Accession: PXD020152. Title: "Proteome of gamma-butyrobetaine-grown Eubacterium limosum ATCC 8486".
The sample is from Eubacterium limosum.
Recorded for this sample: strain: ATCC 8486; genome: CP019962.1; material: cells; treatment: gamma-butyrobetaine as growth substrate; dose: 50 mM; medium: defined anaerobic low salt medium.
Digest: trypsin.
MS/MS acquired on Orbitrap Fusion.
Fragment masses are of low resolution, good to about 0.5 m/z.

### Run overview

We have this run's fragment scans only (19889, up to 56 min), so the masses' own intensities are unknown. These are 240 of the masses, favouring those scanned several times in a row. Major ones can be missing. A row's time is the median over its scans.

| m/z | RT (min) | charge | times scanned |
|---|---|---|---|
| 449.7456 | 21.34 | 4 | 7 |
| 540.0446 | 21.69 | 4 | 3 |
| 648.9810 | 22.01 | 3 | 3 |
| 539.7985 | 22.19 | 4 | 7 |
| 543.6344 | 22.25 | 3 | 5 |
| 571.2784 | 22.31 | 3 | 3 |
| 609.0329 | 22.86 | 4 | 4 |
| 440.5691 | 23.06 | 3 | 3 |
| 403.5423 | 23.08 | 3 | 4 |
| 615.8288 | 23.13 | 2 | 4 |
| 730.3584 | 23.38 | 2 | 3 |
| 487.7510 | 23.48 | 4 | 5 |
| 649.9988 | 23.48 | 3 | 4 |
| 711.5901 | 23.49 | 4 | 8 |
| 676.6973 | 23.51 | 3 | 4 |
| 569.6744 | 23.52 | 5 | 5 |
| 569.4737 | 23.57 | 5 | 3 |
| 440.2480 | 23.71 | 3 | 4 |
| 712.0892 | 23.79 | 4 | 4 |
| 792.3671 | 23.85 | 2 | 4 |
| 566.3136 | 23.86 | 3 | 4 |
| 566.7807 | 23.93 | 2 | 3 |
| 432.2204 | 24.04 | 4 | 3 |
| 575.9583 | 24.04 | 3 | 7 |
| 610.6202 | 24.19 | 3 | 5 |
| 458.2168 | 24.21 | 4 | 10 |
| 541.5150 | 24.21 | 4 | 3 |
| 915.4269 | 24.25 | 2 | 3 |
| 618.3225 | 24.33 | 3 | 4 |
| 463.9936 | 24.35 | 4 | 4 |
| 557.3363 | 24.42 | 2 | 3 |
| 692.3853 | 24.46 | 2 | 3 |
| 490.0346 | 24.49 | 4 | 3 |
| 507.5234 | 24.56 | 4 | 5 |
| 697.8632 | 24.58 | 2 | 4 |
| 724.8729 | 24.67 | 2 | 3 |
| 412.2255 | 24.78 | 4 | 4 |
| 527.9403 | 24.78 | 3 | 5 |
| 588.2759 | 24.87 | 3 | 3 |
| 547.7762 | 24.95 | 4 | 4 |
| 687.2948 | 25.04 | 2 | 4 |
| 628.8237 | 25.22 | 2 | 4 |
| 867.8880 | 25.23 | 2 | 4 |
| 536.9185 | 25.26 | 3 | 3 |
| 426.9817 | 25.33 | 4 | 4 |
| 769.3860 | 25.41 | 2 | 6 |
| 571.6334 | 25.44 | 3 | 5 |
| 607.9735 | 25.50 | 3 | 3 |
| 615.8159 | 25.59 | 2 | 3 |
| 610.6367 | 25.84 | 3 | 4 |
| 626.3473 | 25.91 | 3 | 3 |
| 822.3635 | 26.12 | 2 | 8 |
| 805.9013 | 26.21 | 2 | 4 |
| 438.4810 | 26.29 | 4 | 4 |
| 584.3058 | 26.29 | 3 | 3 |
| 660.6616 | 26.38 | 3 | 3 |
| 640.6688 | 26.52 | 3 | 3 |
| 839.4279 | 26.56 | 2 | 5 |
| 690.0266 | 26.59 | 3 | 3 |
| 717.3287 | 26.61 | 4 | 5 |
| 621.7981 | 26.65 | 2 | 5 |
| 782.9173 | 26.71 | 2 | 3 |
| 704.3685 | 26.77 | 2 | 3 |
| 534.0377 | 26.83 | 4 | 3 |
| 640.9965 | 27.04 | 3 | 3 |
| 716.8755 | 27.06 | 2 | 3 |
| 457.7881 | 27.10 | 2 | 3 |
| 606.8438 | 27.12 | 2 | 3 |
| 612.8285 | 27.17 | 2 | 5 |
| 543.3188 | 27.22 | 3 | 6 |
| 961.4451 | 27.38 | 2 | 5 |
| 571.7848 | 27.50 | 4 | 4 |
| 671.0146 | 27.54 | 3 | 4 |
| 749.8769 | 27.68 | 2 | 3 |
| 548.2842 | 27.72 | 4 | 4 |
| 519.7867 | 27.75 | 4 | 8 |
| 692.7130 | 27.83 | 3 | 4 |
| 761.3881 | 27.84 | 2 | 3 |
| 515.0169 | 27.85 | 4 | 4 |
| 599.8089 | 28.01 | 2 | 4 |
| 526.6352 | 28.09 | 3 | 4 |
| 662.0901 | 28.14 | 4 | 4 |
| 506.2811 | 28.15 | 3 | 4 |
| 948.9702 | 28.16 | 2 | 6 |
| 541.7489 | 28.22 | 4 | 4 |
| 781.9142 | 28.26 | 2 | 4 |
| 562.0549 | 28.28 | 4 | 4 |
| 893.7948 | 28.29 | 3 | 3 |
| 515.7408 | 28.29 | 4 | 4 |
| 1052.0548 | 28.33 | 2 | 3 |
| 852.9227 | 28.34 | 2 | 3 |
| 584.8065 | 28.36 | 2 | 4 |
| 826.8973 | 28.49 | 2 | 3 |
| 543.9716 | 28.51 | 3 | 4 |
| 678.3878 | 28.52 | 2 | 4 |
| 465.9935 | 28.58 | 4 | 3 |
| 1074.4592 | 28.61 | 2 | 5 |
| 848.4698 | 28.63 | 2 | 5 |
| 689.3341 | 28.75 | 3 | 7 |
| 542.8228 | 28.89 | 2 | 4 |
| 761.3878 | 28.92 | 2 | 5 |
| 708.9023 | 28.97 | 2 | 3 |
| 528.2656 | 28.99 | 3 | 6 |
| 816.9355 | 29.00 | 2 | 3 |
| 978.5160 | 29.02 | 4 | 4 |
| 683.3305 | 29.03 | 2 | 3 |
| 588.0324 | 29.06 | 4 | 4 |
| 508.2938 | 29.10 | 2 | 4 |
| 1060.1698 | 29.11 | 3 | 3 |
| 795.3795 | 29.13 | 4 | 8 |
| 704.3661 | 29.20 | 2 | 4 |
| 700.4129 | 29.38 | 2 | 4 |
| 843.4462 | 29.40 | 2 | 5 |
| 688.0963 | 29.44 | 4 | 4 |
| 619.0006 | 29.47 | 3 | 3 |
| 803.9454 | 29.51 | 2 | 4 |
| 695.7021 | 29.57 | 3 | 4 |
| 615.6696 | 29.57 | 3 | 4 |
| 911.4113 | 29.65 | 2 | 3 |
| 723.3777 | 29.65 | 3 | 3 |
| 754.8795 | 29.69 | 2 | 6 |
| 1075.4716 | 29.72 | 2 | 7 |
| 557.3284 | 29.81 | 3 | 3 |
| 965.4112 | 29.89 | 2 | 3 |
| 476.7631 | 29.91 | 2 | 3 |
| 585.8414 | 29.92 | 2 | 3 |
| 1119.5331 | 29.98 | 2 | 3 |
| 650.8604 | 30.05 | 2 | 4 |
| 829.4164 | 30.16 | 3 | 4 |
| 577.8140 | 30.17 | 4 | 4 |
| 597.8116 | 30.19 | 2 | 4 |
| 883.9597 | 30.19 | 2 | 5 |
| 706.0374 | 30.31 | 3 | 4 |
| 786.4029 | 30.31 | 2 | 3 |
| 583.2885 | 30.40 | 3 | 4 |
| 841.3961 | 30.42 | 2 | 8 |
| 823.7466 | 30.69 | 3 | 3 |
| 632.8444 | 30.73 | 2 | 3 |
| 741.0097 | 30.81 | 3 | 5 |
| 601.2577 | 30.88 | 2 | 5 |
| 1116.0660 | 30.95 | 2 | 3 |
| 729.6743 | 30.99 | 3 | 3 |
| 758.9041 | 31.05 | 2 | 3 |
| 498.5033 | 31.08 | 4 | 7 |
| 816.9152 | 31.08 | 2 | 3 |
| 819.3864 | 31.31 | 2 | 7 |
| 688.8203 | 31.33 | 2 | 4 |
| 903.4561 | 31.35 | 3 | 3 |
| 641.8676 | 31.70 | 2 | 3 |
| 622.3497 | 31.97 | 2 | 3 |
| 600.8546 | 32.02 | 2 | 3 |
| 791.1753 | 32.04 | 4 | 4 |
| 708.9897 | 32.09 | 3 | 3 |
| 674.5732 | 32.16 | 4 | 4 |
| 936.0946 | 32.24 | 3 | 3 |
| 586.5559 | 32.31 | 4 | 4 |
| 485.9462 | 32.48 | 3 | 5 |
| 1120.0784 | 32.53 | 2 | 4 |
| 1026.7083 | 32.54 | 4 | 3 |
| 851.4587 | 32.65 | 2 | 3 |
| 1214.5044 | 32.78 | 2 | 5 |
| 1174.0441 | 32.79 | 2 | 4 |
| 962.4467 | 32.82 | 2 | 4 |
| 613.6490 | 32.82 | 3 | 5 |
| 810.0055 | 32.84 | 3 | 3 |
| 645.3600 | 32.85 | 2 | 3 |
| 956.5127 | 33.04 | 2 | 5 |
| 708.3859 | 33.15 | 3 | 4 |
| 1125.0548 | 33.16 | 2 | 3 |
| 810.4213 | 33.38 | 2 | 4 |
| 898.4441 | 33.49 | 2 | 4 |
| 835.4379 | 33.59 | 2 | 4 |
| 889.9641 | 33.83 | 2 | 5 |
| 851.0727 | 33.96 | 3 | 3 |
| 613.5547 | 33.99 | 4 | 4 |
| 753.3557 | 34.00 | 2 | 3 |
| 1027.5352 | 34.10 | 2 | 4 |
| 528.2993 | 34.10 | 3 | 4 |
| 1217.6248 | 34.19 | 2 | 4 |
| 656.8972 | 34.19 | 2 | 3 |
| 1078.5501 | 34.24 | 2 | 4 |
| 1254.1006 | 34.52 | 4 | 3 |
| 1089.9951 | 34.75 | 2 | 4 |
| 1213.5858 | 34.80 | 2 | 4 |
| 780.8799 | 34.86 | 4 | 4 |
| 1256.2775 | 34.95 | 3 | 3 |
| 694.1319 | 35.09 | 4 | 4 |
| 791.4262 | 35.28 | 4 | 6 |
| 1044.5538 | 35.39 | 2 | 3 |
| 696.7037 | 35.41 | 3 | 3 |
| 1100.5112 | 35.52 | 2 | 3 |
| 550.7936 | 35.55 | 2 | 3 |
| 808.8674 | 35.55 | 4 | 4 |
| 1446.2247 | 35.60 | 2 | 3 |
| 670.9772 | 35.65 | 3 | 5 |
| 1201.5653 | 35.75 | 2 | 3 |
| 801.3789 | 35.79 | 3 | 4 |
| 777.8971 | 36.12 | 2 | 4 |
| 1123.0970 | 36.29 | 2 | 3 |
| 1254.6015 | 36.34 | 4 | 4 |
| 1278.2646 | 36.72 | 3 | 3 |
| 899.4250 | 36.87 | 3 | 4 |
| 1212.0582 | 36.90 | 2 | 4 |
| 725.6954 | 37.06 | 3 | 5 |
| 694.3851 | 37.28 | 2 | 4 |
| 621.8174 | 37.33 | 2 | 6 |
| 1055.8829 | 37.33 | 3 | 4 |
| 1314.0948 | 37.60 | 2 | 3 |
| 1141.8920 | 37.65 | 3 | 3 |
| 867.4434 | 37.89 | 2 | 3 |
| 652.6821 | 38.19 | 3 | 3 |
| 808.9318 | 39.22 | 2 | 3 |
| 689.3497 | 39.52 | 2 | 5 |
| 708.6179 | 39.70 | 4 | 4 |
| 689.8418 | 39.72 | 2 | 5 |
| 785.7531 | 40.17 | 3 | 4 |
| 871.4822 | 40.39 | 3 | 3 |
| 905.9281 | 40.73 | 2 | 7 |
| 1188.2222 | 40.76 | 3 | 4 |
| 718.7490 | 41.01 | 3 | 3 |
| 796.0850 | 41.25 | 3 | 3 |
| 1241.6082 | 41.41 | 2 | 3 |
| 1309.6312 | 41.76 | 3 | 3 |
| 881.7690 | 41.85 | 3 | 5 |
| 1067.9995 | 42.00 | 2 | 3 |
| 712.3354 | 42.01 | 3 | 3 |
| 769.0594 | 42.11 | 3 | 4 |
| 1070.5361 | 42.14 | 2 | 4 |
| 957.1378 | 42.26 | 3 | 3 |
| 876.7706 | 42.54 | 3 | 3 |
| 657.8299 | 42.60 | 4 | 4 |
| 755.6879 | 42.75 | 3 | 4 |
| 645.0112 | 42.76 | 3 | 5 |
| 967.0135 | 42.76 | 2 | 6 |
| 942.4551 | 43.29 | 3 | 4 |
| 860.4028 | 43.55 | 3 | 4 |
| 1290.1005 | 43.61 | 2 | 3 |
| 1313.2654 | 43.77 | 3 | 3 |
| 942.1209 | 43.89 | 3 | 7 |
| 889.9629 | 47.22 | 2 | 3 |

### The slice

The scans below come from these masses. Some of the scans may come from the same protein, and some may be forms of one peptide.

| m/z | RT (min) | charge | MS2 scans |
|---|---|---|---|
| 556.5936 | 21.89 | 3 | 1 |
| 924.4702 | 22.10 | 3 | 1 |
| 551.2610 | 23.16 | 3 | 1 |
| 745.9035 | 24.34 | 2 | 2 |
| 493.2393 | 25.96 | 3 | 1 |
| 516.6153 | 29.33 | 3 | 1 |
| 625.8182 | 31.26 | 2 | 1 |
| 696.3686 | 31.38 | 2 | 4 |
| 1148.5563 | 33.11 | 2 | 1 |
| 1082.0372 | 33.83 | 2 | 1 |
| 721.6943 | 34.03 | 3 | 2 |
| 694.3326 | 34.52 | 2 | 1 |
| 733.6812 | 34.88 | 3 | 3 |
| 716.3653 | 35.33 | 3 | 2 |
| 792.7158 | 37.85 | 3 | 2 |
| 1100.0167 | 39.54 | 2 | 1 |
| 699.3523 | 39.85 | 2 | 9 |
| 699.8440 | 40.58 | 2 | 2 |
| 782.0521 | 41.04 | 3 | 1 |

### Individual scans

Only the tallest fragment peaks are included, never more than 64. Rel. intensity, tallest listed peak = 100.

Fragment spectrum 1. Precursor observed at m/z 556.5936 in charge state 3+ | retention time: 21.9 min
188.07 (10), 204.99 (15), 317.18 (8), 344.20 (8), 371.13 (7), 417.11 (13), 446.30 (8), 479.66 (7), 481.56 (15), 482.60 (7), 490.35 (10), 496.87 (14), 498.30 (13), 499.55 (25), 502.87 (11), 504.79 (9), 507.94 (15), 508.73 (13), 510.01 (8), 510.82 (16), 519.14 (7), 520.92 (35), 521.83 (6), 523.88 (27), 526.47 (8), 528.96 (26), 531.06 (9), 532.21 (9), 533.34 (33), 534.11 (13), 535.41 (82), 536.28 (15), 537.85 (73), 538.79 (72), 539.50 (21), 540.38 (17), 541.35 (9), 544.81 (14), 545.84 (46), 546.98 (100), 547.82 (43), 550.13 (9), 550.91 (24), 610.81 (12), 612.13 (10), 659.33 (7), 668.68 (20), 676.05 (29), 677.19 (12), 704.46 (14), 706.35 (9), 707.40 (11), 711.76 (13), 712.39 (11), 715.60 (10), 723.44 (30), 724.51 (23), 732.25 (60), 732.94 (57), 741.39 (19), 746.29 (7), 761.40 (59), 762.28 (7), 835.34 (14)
Sequence: GM(ox)QDKQEEM(ox)LEAVK
Confidence: almost certain
Peak annotations: 317.18: y3 | 446.30: y4 | 706.35: y6 | 835.34: y7 | 546.98: y9^2 | 610.81: y10^2 | 668.68: y11^2 | 732.25: y12^2 | 204.99: b2 | 704.46: b6 | 417.11: b7^2 | 612.13: b10^2 | 711.76: b12^2 | 761.40: b13^2 | 659.33: y11-H2O^2 | 537.85: y13^3 or y9-H2O^2 | 550.91: parent-H2O^3

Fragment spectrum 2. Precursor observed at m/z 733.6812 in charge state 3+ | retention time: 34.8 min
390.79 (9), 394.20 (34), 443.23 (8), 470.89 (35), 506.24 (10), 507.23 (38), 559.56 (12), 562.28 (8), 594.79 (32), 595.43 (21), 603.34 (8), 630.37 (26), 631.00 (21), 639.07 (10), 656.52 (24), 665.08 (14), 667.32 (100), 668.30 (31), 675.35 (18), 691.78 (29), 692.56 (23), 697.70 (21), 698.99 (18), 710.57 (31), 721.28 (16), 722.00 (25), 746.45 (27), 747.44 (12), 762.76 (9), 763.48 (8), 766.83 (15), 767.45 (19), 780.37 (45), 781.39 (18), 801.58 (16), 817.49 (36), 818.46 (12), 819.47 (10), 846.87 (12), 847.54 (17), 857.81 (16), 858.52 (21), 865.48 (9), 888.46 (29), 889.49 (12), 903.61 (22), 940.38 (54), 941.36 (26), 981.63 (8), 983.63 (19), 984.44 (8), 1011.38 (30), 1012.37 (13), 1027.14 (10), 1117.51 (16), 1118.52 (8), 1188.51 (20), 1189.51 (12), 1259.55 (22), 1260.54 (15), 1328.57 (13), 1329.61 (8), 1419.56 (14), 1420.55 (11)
Sequence: IGYLDLAAANDAAC(cam)IC(cam)LC(cam)SK
Confidence: almost certain
Peak annotations: 394.20: y3 | 507.23: y4 | 667.32: y5 | 780.37: y6 | 390.79: y6^2 | 940.38: y7 | 470.89: y7^2 | 1011.38: y8 | 506.24: y8^2 | 656.52: y11^2 | 691.78: y12^2 | 762.76: y14^2 | 562.28: b5 | 675.35: b6 | 746.45: b7 | 817.49: b8 | 888.46: b9 | 1117.51: b11 | 559.56: b11^2 | 1188.51: b12 | 594.79: b12^2 | 1259.55: b13 | 630.37: b13^2 | 1419.56: b14 | 710.57: b14^2 | 766.83: b15^2 | 846.87: b16^2 | 903.61: b17^2 | 983.63: b18^2 | 1027.14: b19^2 | 668.30: y5 iso1 | 747.44: b7 iso1 | 781.39: y6 iso1 | 818.46: b8 iso1 | 889.49: b9 iso1 | 941.36: y7 iso1 | 1012.37: y8 iso1 | 1118.52: b11 iso1 | 1189.51: b12 iso1 | 1260.54: b13 iso1 | 1420.55: b14 iso1

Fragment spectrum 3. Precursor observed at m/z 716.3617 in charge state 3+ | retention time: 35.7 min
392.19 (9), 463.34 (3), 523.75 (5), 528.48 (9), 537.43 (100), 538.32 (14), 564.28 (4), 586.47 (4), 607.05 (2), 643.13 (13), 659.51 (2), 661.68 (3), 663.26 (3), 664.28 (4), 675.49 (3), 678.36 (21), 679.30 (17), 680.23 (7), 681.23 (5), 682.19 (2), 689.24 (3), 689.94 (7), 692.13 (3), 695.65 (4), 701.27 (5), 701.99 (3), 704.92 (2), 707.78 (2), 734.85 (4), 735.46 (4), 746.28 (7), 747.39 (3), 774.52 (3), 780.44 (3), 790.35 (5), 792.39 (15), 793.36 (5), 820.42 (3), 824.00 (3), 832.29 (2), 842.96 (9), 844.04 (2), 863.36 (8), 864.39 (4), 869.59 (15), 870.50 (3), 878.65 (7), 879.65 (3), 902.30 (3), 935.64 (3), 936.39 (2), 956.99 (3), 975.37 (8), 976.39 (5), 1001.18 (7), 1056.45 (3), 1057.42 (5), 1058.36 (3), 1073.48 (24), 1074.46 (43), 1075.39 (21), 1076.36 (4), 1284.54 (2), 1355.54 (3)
Sequence: LLQEN(deam)FDNVPLALDTANMK
Confidence: more likely than not
Other possibilities: LLQ(deam)ENFDNVPLALDTANMK - less likely; LLQENFDN(deam)VPLALDTANMK - less likely
Too few site-determining ions to place the modification firmly.
Peak annotations (best match): 392.19: y3 | 564.28: y5 | 863.36: y8 | 1073.48: y10 | 537.43: y10^2 | 701.27: y13^2 | 832.29: y15^2 | 746.28: b6 | 975.37: b8 | 1074.46: b9 | 1284.54: b11 | 643.13: b11^2 | 1355.54: b12 | 678.36: b12^2 | 734.85: b13^2 | 842.96: b15^2 | 1057.42: b9-NH3 | 869.59: b16-H2O^2 | 792.39: y7 or b14^2 | 747.39: b6 iso1 | 864.39: y8 iso1 | 1058.36: b9-NH3 iso1 | 1075.39: b9 iso1

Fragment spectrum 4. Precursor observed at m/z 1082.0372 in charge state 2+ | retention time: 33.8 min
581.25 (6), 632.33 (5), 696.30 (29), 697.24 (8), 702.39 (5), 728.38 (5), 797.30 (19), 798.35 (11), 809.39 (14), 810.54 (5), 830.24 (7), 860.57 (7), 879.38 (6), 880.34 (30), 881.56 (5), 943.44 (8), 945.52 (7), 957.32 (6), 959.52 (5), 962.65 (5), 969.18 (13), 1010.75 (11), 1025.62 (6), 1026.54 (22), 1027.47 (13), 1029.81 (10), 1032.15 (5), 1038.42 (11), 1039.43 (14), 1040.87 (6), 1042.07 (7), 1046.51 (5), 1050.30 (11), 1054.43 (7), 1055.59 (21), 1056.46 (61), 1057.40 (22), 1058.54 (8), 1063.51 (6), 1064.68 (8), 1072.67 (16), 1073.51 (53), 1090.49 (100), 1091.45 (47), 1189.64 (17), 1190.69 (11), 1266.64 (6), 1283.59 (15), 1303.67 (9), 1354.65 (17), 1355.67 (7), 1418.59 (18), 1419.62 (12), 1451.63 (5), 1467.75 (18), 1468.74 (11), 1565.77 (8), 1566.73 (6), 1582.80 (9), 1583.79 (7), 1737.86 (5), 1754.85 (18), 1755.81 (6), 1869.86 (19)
Sequence: LLQENFDNVPLALDTAN(deam)M(ox)K
Confidence: highly likely
Peak annotations: 696.30: y6 | 809.39: y7 | 880.34: y8 | 1090.49: y10 | 1189.64: y11 | 1303.67: y12 | 1418.59: y13 | 969.18: y17^2 | 1025.62: y18^2 | 1283.59: b11 | 1354.65: b12 | 1467.75: b13 | 1582.80: b14 | 1754.85: b16 | 1869.86: b17 | 728.38: b6-NH3 | 957.32: b8-NH3 | 1055.59: b9-H2O | 1056.46: b9-NH3 | 1266.64: b11-NH3 | 1737.86: b16-NH3 | 697.24: y6 iso1 | 810.54: y7 iso1 | 1057.40: b9-NH3 iso1 | 1091.45: y10 iso1 | 1190.69: y11 iso1 | 1355.67: b12 iso1 | 1419.62: y13 iso1 | 1468.74: b13 iso1 | 1583.79: b14 iso1 | 1755.81: b16 iso1

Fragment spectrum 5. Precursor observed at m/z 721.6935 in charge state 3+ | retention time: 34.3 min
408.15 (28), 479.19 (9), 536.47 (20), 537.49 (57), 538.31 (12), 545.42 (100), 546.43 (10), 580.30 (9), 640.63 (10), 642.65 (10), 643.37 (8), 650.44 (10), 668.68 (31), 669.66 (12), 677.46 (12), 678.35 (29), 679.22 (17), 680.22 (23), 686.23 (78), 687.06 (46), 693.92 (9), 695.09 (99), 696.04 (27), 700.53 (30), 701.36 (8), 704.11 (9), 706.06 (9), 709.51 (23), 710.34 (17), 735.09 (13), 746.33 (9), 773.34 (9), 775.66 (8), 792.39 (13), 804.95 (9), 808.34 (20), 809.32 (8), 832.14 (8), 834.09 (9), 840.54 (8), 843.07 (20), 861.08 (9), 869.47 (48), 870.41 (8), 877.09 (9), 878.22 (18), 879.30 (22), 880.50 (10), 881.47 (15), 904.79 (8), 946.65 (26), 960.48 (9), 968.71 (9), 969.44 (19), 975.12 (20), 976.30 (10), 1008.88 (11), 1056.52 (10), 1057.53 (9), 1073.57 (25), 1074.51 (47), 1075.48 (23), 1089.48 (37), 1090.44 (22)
Sequence: LLQEN(deam)FDNVPLALDTANM(ox)K
Confidence: more likely than not
Other possibilities: LLQ(deam)ENFDNVPLALDTANM(ox)K - less likely; LLQENFDN(deam)VPLALDTANM(ox)K - less likely
Too few site-determining ions to place the modification firmly.
Peak annotations (best match): 408.15: y3 | 479.19: y4 | 580.30: y5 | 695.09: y6 | 808.34: y7 | 879.30: y8 | 1089.48: y10 | 545.42: y10^2 | 709.51: y13^2 | 840.54: y15^2 | 904.79: y16^2 | 746.33: b6 | 1074.51: b9 | 537.49: b9^2 | 735.09: b13^2 | 792.39: b14^2 | 843.07: b15^2 | 1008.88: b18^2 | 869.47: b16-H2O^2 | 678.35: b12^2 or y6-NH3 | 696.04: y6 iso1 | 809.32: y7 iso1 | 880.50: y8 iso1 | 1075.48: b9 iso1 | 1090.44: y10 iso1

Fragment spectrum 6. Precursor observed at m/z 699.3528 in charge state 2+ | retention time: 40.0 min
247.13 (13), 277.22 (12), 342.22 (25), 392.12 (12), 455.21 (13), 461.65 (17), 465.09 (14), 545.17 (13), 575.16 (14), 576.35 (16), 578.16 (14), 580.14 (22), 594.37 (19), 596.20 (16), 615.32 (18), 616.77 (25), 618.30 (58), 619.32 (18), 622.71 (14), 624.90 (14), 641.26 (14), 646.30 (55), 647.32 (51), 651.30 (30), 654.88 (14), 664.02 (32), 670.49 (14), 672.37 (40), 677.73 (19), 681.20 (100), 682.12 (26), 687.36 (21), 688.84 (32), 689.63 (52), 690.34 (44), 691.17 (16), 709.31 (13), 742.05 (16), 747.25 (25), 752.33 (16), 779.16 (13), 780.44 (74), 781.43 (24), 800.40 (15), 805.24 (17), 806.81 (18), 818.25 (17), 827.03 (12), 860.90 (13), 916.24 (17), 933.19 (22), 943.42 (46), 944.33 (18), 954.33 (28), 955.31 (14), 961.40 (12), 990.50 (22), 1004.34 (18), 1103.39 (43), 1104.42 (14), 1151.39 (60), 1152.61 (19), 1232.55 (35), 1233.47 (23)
Sequence: NNILYADSVLEF
Confidence: almost certain
Peak annotations: 594.37: y5 | 709.31: y6 | 780.44: y7 | 943.42: y8 | 342.22: b3 | 455.21: b4 | 618.30: b5 | 990.50: b9 | 1103.39: b10 | 1232.55: b11 | 672.37: b6-NH3 | 690.34: parent-H2O^2 | 619.32: b5 iso1 | 781.43: y7 iso1 | 944.33: y8 iso1 | 1104.42: b10 iso1 | 1233.47: b11 iso1

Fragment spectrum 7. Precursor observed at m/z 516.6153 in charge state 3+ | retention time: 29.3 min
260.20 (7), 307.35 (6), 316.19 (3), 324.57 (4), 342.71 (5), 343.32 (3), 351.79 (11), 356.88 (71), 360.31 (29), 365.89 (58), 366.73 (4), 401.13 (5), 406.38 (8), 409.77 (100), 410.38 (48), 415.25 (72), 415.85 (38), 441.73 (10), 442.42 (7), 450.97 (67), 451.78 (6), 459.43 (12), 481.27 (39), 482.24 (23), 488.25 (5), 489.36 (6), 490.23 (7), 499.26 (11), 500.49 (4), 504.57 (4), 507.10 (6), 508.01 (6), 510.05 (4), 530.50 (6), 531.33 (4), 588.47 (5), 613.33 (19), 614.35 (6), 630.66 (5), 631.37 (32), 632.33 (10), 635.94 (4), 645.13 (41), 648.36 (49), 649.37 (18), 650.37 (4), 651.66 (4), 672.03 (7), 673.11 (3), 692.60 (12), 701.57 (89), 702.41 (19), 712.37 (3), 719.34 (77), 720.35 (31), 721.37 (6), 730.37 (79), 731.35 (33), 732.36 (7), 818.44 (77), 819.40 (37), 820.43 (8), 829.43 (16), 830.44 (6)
Sequence: RLMETVVAC(cam)DIIK
Confidence: almost certain
Peak annotations: 260.20: y2 | 488.25: y4 | 648.36: y5 | 719.34: y6 | 360.31: y6^2 | 818.44: y7 | 409.77: y7^2 | 459.43: y8^2 | 631.37: b5 | 730.37: b6 | 365.89: b6^2 | 829.43: b7 | 415.25: b7^2 | 450.97: b8^2 | 588.47: b10^2 | 645.13: b11^2 | 701.57: b12^2 | 613.33: b5-H2O | 712.37: b6-H2O | 406.38: b7-H2O^2 | 441.73: b8-H2O^2 | 692.60: b12-H2O^2 | 632.33: b5 iso1 | 649.37: y5 iso1 | 720.35: y6 iso1 | 731.35: b6 iso1 | 819.40: y7 iso1 | 830.44: b7 iso1

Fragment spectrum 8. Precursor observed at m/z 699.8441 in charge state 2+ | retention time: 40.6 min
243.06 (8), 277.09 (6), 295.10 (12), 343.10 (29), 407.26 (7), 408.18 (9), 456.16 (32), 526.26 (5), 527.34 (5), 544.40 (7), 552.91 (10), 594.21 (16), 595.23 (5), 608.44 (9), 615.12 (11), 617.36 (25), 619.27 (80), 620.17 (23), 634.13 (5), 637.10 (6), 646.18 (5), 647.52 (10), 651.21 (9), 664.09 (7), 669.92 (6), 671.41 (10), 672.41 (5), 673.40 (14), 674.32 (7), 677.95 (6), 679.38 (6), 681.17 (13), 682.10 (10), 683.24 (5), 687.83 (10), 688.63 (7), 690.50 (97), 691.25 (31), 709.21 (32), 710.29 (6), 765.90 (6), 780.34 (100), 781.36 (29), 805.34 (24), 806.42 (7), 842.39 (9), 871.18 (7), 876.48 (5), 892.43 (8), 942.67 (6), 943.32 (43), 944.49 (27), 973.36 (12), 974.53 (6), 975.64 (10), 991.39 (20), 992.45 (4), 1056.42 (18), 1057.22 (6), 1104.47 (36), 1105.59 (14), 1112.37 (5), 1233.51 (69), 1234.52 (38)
Compared with scan 6, the neutral mass is about 0.98 Da heavier. The peaks in common include that scan's y5, y6, y7 and y8.
Sequence: NN(deam)ILYADSVLEF
Confidence: about even
Other possibilities: N(deam)NILYADSVLEF - about even
Too few site-determining ions to place the modification firmly.
Peak annotations (best match): 295.10: y2 | 408.18: y3 | 594.21: y5 | 709.21: y6 | 780.34: y7 | 943.32: y8 | 1056.42: y9 | 343.10: b3 | 456.16: b4 | 619.27: b5 | 805.34: b7 | 892.43: b8 | 991.39: b9 | 1104.47: b10 | 1233.51: b11 | 277.09: y2-H2O | 973.36: b9-H2O | 690.50: parent-H2O^2 | 595.23: y5 iso1 | 620.17: b5 iso1 | 710.29: y6 iso1 | 781.36: y7 iso1 | 806.42: b7 iso1 | 944.49: y8 iso1 | 974.53: b9-H2O iso1 | 992.45: b9 iso1 | 1105.59: b10 iso1 | 1234.52: b11 iso1

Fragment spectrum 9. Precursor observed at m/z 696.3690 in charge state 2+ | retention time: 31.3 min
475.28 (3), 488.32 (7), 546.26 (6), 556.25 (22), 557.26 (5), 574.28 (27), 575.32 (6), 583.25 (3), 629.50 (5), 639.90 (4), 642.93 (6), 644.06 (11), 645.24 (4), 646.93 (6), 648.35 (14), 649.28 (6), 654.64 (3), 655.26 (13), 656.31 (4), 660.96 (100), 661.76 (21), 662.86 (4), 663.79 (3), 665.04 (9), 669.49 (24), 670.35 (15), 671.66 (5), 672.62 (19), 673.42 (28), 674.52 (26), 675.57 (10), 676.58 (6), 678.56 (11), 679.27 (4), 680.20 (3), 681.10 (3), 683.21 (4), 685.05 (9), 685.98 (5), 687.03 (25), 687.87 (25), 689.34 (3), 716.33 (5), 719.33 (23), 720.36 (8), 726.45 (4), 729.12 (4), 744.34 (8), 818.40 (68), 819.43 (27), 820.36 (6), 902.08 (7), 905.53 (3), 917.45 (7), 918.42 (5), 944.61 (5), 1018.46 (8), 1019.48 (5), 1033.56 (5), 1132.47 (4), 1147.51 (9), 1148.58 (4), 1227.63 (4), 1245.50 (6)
Compared with scan 7, this peptide measures about 156.10 Da lighter. Recurring here: scan 7's y4, y5, y6 and y7. Moved by the same mass: scan 7's b5 to 475.28 (b4 here), b6 to 574.28 (b5 here), b7 to 673.42 (b6 here).
Sequence: LMETVVAC(cam)DIIK
Confidence: almost certain
Peak annotations: 488.32: y4 | 648.35: y5 | 719.33: y6 | 818.40: y7 | 917.45: y8 | 1018.46: y9 | 1147.51: y10 | 639.90: y11^2 | 475.28: b4 | 574.28: b5 | 673.42: b6 | 744.34: b7 | 1132.47: b10 | 1245.50: b11 | 556.25: b5-H2O | 655.26: b6-H2O | 1227.63: b11-H2O | 546.26: a5 | 716.33: a7 | 575.32: b5 iso1 | 649.28: y5 iso1 | 656.31: b6-H2O iso1 | 720.36: y6 iso1 | 819.43: y7 iso1 | 918.42: y8 iso1 | 1148.58: y10 iso1

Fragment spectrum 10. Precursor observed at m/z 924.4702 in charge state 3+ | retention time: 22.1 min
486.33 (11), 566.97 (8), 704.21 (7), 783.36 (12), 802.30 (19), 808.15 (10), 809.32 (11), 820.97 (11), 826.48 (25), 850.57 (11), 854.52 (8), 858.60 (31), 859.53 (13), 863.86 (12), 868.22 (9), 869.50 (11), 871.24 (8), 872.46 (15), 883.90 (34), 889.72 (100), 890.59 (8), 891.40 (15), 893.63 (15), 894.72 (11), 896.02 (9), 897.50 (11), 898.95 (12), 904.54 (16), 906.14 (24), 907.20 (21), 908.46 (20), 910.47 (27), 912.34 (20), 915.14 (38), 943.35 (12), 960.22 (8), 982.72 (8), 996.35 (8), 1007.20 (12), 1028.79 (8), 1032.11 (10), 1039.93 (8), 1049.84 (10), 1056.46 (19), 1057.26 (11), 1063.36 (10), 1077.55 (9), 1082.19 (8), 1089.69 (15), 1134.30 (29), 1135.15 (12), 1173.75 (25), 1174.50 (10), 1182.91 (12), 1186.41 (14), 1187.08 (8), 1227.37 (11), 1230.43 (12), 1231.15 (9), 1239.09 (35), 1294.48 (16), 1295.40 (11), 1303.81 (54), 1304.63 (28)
Sequence: LMETVVAC(cam)DIIKN(deam)NILYADSVLEF
Confidence: about even
Other possibilities: LMETVVAC(cam)DIIKNN(deam)ILYADSVLEF - less likely
Too few site-determining ions to place the modification firmly.
Peak annotations (best match): 943.35: y8 | 1056.46: y9 | 904.54: b8 | 858.60: b15^2 | 915.14: b16^2 | 1032.11: b18^2 | 1089.69: b19^2 | 1182.91: b21^2 | 1239.09: b22^2 | 1303.81: b23^2 | 906.14: b16-H2O^2 | 1173.75: b21-H2O^2 | 1057.26: y9 iso1

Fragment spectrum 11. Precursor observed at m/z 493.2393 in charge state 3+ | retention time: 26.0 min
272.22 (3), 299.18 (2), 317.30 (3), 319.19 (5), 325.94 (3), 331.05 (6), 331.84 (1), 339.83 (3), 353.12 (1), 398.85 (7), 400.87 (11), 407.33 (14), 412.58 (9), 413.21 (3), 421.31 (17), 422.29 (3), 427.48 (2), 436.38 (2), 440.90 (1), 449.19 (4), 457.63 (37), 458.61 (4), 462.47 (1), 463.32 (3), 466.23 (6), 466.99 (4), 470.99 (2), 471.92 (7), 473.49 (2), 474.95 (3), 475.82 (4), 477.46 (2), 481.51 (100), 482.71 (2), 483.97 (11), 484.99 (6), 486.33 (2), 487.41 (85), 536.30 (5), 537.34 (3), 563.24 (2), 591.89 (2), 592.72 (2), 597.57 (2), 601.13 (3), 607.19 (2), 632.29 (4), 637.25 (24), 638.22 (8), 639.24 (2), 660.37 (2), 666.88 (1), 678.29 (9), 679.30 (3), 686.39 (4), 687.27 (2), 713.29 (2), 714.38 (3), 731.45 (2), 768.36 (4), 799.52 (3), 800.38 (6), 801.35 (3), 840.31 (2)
Sequence: EHLINAYTEEMK
Confidence: almost certain
Peak annotations: 407.33: y3 | 637.25: y5 | 800.38: y6 | 400.87: y6^2 | 436.38: y7^2 | 678.29: b6 | 339.83: b6^2 | 421.31: b7^2 | 412.58: b7-H2O^2 or b7-NH3^2 | 487.41: parent-H2O^3 | 638.22: y5 iso1 | 679.30: b6 iso1 | 801.35: y6 iso1

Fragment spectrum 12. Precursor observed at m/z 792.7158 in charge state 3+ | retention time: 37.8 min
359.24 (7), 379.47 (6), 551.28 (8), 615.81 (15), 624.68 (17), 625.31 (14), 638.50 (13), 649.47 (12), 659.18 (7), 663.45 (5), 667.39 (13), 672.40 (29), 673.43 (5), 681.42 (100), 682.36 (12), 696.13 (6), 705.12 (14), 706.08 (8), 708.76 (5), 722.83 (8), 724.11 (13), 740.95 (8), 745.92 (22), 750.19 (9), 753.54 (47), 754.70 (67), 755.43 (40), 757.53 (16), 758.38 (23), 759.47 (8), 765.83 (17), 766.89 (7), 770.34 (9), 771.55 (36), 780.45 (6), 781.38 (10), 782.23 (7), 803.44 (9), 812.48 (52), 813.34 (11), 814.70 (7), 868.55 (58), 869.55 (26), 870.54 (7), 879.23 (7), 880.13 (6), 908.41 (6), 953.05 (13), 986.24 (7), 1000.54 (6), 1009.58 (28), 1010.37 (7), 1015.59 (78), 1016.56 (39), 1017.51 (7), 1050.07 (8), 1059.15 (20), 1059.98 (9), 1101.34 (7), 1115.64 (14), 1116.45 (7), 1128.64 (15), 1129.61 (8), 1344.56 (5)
Sequence: GMEHGM(ox)EPTDM(ox)LFDPLALVIK
Confidence: more likely than not
Other possibilities: GM(ox)EHGMEPTDM(ox)LFDPLALVIK - less likely
Too few site-determining ions to place the modification firmly.
Peak annotations (best match): 359.24: y3 | 753.54: y7 | 868.55: y8 | 1015.59: y9 | 1128.64: y10 | 696.13: y12^2 | 659.18: b6 | 986.24: b9 | 1101.34: b10 | 551.28: b10^2 | 624.68: b11^2 | 681.42: b12^2 | 754.70: b13^2 | 812.48: b14^2 | 953.05: b17^2 | 1009.58: b18^2 | 1059.15: b19^2 | 1115.64: b20^2 | 770.34: b7-H2O | 615.81: b11-H2O^2 | 672.40: b12-H2O^2 | 745.92: b13-H2O^2 | 803.44: b14-H2O^2 | 908.41: b16-H2O^2 | 1000.54: b18-H2O^2 | 1050.07: b19-H2O^2 | 638.50: y11^2 or y6-H2O | 869.55: y8 iso1 | 1016.56: y9 iso1 | 1129.61: y10 iso1

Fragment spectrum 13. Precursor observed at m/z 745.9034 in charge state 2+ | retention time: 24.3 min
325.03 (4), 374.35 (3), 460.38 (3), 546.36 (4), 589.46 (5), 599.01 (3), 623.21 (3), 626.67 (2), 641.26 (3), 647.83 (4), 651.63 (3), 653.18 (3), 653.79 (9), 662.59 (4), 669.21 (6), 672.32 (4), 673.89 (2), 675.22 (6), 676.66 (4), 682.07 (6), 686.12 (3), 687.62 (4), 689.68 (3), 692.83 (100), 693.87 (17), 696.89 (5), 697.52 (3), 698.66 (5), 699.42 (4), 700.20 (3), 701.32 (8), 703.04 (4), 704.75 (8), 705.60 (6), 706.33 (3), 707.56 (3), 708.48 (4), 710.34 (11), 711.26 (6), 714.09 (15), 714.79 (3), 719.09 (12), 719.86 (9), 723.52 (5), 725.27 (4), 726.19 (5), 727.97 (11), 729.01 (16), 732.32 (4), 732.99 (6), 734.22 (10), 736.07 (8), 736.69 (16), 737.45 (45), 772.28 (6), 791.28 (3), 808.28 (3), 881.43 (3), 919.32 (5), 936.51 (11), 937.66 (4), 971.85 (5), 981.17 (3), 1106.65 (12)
Sequence: AIEAGIQVYNREK
Confidence: almost certain
Peak annotations: 546.36: y4 | 936.51: y7 | 1106.65: y9 | 653.79: y11^2 | 710.34: y12^2 | 701.32: y12-H2O^2 | 736.69: parent-H2O^2 | 937.66: y7 iso1

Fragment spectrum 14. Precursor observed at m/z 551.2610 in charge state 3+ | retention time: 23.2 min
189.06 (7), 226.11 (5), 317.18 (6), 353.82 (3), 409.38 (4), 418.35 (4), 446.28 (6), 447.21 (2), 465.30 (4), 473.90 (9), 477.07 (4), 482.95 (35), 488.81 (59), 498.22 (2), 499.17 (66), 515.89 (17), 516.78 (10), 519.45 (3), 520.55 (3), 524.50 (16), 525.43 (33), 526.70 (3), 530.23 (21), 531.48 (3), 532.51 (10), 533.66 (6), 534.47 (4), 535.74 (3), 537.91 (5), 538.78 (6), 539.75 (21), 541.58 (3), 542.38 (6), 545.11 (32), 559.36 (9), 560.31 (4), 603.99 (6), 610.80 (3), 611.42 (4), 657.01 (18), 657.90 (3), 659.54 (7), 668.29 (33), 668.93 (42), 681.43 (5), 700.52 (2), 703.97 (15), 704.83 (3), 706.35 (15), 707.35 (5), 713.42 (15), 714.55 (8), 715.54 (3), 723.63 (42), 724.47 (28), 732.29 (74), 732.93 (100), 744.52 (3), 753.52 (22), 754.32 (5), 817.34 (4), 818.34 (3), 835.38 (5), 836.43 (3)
Against scan 1, the neutral mass is about 16.00 Da lighter. The peaks in common include that scan's y4, y6, y7, y10^2 and y12^2. Shifted by that mass, divided by the ion's charge: that scan's b2 to 189.06, b12^2 to 703.97, b13^2 to 753.52.
Sequence: GMQDKQEEM(ox)LEAVK
Confidence: almost certain
Peak annotations: 446.28: y4 | 559.36: y5 | 706.35: y6 | 835.38: y7 | 418.35: y7^2 | 482.95: y8^2 | 610.80: y10^2 | 732.29: y12^2 | 488.81: y12^3 | 532.51: y13^3 | 189.06: b2 | 817.34: b7 | 703.97: b12^2 | 753.52: b13^2 | 473.90: b8^2 or y8-H2O^2 | 668.29: y11^2 or b11^2 | 447.21: y4 iso1 | 707.35: y6 iso1 | 836.43: y7 iso1

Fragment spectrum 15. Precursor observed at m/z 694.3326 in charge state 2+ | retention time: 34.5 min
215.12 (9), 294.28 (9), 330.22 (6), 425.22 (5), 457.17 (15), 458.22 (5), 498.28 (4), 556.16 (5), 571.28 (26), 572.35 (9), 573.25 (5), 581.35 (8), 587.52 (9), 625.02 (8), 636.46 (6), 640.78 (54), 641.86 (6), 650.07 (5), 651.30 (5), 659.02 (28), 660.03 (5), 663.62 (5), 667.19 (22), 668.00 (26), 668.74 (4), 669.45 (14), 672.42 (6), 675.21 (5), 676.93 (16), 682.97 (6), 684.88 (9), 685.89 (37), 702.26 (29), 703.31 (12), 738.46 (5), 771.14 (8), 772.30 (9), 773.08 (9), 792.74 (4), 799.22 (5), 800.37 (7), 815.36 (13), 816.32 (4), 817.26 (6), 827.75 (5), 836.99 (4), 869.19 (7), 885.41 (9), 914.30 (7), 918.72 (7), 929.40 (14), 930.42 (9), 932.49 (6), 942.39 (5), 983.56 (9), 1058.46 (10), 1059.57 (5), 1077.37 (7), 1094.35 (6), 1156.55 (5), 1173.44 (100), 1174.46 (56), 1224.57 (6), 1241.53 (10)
Sequence: TIDENLMNYFK
Confidence: almost certain
Peak annotations: 294.28: y2 | 457.17: y3 | 571.28: y4 | 702.26: y5 | 815.36: y6 | 929.40: y7 | 1058.46: y8 | 1173.44: y9 | 587.52: y9^2 | 215.12: b2 | 330.22: b3 | 573.25: b5 | 817.26: b7 | 1094.35: b9 | 1241.53: b10 | 1156.55: y9-NH3 | 556.16: b5-NH3 | 800.37: b7-NH3 | 914.30: b8-NH3 | 1077.37: b9-NH3 | 1224.57: b10-NH3 | 458.22: y3 iso1 | 572.35: y4 iso1 | 703.31: y5 iso1 | 816.32: y6 iso1 | 930.42: y7 iso1 | 1059.57: y8 iso1 | 1174.46: y9 iso1

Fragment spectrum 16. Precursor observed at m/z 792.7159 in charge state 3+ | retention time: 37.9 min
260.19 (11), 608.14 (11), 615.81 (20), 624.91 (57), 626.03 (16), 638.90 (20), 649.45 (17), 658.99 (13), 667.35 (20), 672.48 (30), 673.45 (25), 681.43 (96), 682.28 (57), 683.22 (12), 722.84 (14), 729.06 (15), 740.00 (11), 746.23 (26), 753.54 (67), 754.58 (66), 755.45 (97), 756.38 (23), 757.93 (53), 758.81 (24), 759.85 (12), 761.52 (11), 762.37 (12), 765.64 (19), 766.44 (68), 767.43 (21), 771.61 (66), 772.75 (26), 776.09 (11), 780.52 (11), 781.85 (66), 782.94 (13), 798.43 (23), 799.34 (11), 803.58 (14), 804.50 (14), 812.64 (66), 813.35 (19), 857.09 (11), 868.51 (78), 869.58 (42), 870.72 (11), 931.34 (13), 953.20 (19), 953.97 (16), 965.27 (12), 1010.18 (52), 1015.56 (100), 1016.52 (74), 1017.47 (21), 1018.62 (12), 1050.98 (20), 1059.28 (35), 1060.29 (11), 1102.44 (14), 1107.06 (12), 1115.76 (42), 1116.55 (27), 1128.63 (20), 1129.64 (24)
Sequence: GMEHGM(ox)EPTDM(ox)LFDPLALVIK
Confidence: about even
Other possibilities: GM(ox)EHGMEPTDM(ox)LFDPLALVIK - less likely; GM(ox)EHGM(ox)EPTDMLFDPLALVIK - less likely
Too few site-determining ions to place the modification firmly.
Peak annotations (best match): 260.19: y2 | 753.54: y7 | 868.51: y8 | 1015.56: y9 | 1128.63: y10 | 624.91: b11^2 | 681.43: b12^2 | 812.64: b14^2 | 1059.28: b19^2 | 1115.76: b20^2 | 615.81: b11-H2O^2 | 869.58: y8 iso1 | 1016.52: y9 iso1

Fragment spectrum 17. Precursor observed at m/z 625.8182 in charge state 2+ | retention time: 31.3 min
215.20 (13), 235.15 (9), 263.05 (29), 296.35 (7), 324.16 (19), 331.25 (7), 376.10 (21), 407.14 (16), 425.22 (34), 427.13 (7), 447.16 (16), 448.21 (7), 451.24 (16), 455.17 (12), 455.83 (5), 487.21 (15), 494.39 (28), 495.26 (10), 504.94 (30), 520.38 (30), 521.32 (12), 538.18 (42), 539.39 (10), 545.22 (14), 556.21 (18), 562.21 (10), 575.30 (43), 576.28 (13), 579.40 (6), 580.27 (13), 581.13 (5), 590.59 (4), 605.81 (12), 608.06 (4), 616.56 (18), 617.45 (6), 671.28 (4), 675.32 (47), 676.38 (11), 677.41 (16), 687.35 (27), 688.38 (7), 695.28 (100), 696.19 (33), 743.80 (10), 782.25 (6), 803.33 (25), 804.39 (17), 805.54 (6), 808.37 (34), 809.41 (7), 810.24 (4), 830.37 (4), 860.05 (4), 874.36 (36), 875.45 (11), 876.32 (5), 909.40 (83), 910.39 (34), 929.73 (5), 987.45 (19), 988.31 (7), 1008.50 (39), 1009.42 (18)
Sequence: EIVTLDEFER
Confidence: almost certain
Peak annotations: 451.24: y3 | 580.27: y4 | 695.28: y5 | 808.37: y6 | 909.40: y7 | 455.17: y7^2 | 1008.50: y8 | 504.94: y8^2 | 556.21: b5 | 671.28: b6 | 562.21: y4-H2O | 324.16: b3-H2O | 425.22: b4-H2O | 782.25: b7-H2O | 215.20: a2 | 581.13: y4 iso1 | 696.19: y5 iso1 | 809.41: y6 iso1 | 910.39: y7 iso1 | 1009.42: y8 iso1

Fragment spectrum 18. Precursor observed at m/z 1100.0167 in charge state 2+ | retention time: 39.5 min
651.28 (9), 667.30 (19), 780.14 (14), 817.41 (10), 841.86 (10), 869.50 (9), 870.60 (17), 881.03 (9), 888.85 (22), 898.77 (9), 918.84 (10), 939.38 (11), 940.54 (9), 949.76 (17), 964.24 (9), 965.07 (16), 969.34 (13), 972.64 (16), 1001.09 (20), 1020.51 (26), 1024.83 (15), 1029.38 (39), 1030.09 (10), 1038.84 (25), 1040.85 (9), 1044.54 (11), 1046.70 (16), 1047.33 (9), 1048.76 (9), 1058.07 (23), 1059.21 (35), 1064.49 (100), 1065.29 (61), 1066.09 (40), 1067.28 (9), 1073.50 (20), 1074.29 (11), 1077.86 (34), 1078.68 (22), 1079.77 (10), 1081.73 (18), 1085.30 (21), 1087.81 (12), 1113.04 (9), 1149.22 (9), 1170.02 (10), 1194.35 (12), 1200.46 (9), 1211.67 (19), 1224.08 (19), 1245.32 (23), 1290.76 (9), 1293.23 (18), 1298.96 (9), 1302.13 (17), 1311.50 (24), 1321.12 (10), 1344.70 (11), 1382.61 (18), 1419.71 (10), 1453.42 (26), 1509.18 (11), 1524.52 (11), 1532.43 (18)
The same neutral mass as scan 2, at another charge, but 5 min later. Shared peaks include scan 2's b8, b14 and y5.
Sequence: IGYLDLAAANDAAC(cam)IC(cam)LC(cam)SK
Confidence: highly likely
Peak annotations: 667.30: y5 | 1311.50: y11 | 1382.61: y12 | 1453.42: y13 | 1524.52: y14 | 817.41: b8 | 1419.71: b14 | 1064.49: y9-H2O | 870.60: b9-H2O | 1065.29: y9-H2O iso1

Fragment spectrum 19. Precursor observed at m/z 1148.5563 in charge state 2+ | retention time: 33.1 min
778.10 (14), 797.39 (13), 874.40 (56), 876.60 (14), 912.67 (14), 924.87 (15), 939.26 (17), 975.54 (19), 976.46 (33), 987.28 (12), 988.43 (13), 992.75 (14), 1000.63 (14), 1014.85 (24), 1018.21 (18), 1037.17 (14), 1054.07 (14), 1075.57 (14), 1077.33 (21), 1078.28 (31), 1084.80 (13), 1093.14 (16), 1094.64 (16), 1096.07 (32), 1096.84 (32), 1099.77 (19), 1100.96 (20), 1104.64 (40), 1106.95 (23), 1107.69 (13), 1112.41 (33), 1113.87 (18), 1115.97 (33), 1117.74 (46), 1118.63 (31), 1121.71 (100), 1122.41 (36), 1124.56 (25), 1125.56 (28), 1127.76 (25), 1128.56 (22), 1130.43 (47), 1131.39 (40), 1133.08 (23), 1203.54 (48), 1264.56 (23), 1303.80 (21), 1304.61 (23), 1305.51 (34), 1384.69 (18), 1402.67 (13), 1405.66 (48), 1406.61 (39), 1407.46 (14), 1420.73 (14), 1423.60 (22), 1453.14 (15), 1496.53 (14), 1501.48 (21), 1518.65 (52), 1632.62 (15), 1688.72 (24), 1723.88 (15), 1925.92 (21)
Sequence: M(ox)ITDMGLLTTC(cam)GLSNVSNGAPK
Confidence: more likely than not
Other possibilities: MITDM(ox)GLLTTC(cam)GLSNVSNGAPK - less likely
Too few site-determining ions to place the modification firmly.
Peak annotations (best match): 1203.54: y12 | 1304.61: y13 | 1405.66: y14 | 1518.65: y15 | 1688.72: y17 | 778.10: b7 | 1423.60: b13 | 1723.88: b16 | 1406.61: y14 iso1

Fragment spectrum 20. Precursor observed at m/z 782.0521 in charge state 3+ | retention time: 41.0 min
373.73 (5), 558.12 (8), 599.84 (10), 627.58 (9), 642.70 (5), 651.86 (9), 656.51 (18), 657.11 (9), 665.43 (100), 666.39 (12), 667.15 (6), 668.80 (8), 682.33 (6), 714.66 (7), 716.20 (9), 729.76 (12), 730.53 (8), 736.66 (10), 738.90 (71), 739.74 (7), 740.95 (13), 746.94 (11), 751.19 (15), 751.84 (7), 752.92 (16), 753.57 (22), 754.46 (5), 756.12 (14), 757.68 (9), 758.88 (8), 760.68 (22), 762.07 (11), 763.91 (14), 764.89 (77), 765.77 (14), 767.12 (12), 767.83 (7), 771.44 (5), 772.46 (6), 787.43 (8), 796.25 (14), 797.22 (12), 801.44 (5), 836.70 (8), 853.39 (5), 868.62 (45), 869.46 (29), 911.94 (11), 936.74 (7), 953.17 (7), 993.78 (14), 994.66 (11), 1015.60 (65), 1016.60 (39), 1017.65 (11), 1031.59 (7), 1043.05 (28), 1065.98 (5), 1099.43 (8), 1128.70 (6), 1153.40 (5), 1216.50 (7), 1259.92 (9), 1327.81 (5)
Sequence: GMEHGMEPTDMLFDPLALVIK
Confidence: almost certain
Peak annotations: 656.51: y6 | 753.57: y7 | 868.62: y8 | 1015.60: y9 | 1128.70: y10 | 1259.92: y11 | 772.46: b7 | 1216.50: b11 | 665.43: b12^2 | 796.25: b14^2 | 993.78: b18^2 | 1043.05: b19^2 | 599.84: b11-H2O^2 | 738.90: b13^2 or y13^2 | 754.46: y7 iso1 | 1016.60: y9 iso1

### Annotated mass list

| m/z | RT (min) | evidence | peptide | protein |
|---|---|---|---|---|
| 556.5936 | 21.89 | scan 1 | GM(ox)QDKQEEM(ox)LEAVK | acsE |
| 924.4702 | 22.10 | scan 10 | LMETVVAC(cam)DIIKN(deam)NILYADSVLEF (site uncertain) | acsE |
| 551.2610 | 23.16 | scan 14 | GMQDKQEEM(ox)LEAVK | acsE |
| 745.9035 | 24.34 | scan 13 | AIEAGIQVYNREK | acsE |
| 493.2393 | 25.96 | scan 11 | EHLINAYTEEMK | CRISPR-associated endoribonuclease Cas6 (A0AAC9QSH4) |
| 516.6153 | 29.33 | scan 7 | RLMETVVAC(cam)DIIK | acsE |
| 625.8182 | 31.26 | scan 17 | EIVTLDEFER | CRISPR-associated endoribonuclease Cas6 (A0AAC9QSH4) |
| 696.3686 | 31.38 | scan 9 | LMETVVAC(cam)DIIK | acsE |
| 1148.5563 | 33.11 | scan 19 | M(ox)ITDMGLLTTC(cam)GLSNVSNGAPK (site uncertain) | acsE |
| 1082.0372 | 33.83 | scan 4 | LLQENFDNVPLALDTAN(deam)M(ox)K | acsE |
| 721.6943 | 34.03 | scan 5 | LLQEN(deam)FDNVPLALDTANM(ox)K (site uncertain) | acsE |
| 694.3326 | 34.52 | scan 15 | TIDENLMNYFK | CRISPR-associated endoribonuclease Cas6 (A0AAC9QSH4) |
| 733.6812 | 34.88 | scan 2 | IGYLDLAAANDAAC(cam)IC(cam)LC(cam)SK | acsE |
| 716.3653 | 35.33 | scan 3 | LLQEN(deam)FDNVPLALDTANMK (site uncertain) | acsE |
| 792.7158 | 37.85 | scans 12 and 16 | GMEHGM(ox)EPTDM(ox)LFDPLALVIK (site uncertain) | acsE |
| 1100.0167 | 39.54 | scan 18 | IGYLDLAAANDAAC(cam)IC(cam)LC(cam)SK | acsE |
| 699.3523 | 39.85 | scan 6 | NNILYADSVLEF | acsE |
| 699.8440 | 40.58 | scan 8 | NN(deam)ILYADSVLEF (site uncertain) | acsE |
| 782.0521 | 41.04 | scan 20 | GMEHGMEPTDMLFDPLALVIK | acsE |

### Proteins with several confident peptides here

- Scans 1, 2, 3, 4, 5, 6, 7, 8, 9, 10, 12, 13, 14, 16, 18, 19 and 20: 10 peptides of Carbon monoxide dehydrogenase (acsE, A0A0U3EME7). These scans cover residues 66-97, 111-130, 151-207 and 237-261 of its 261 residues.
- Scans 11, 15 and 17: 3 peptides of CRISPR-associated endoribonuclease Cas6 (B2M23_03880, A0AAC9QSH4). These scans cover residues 77-99 and 133-142 of its 230 residues.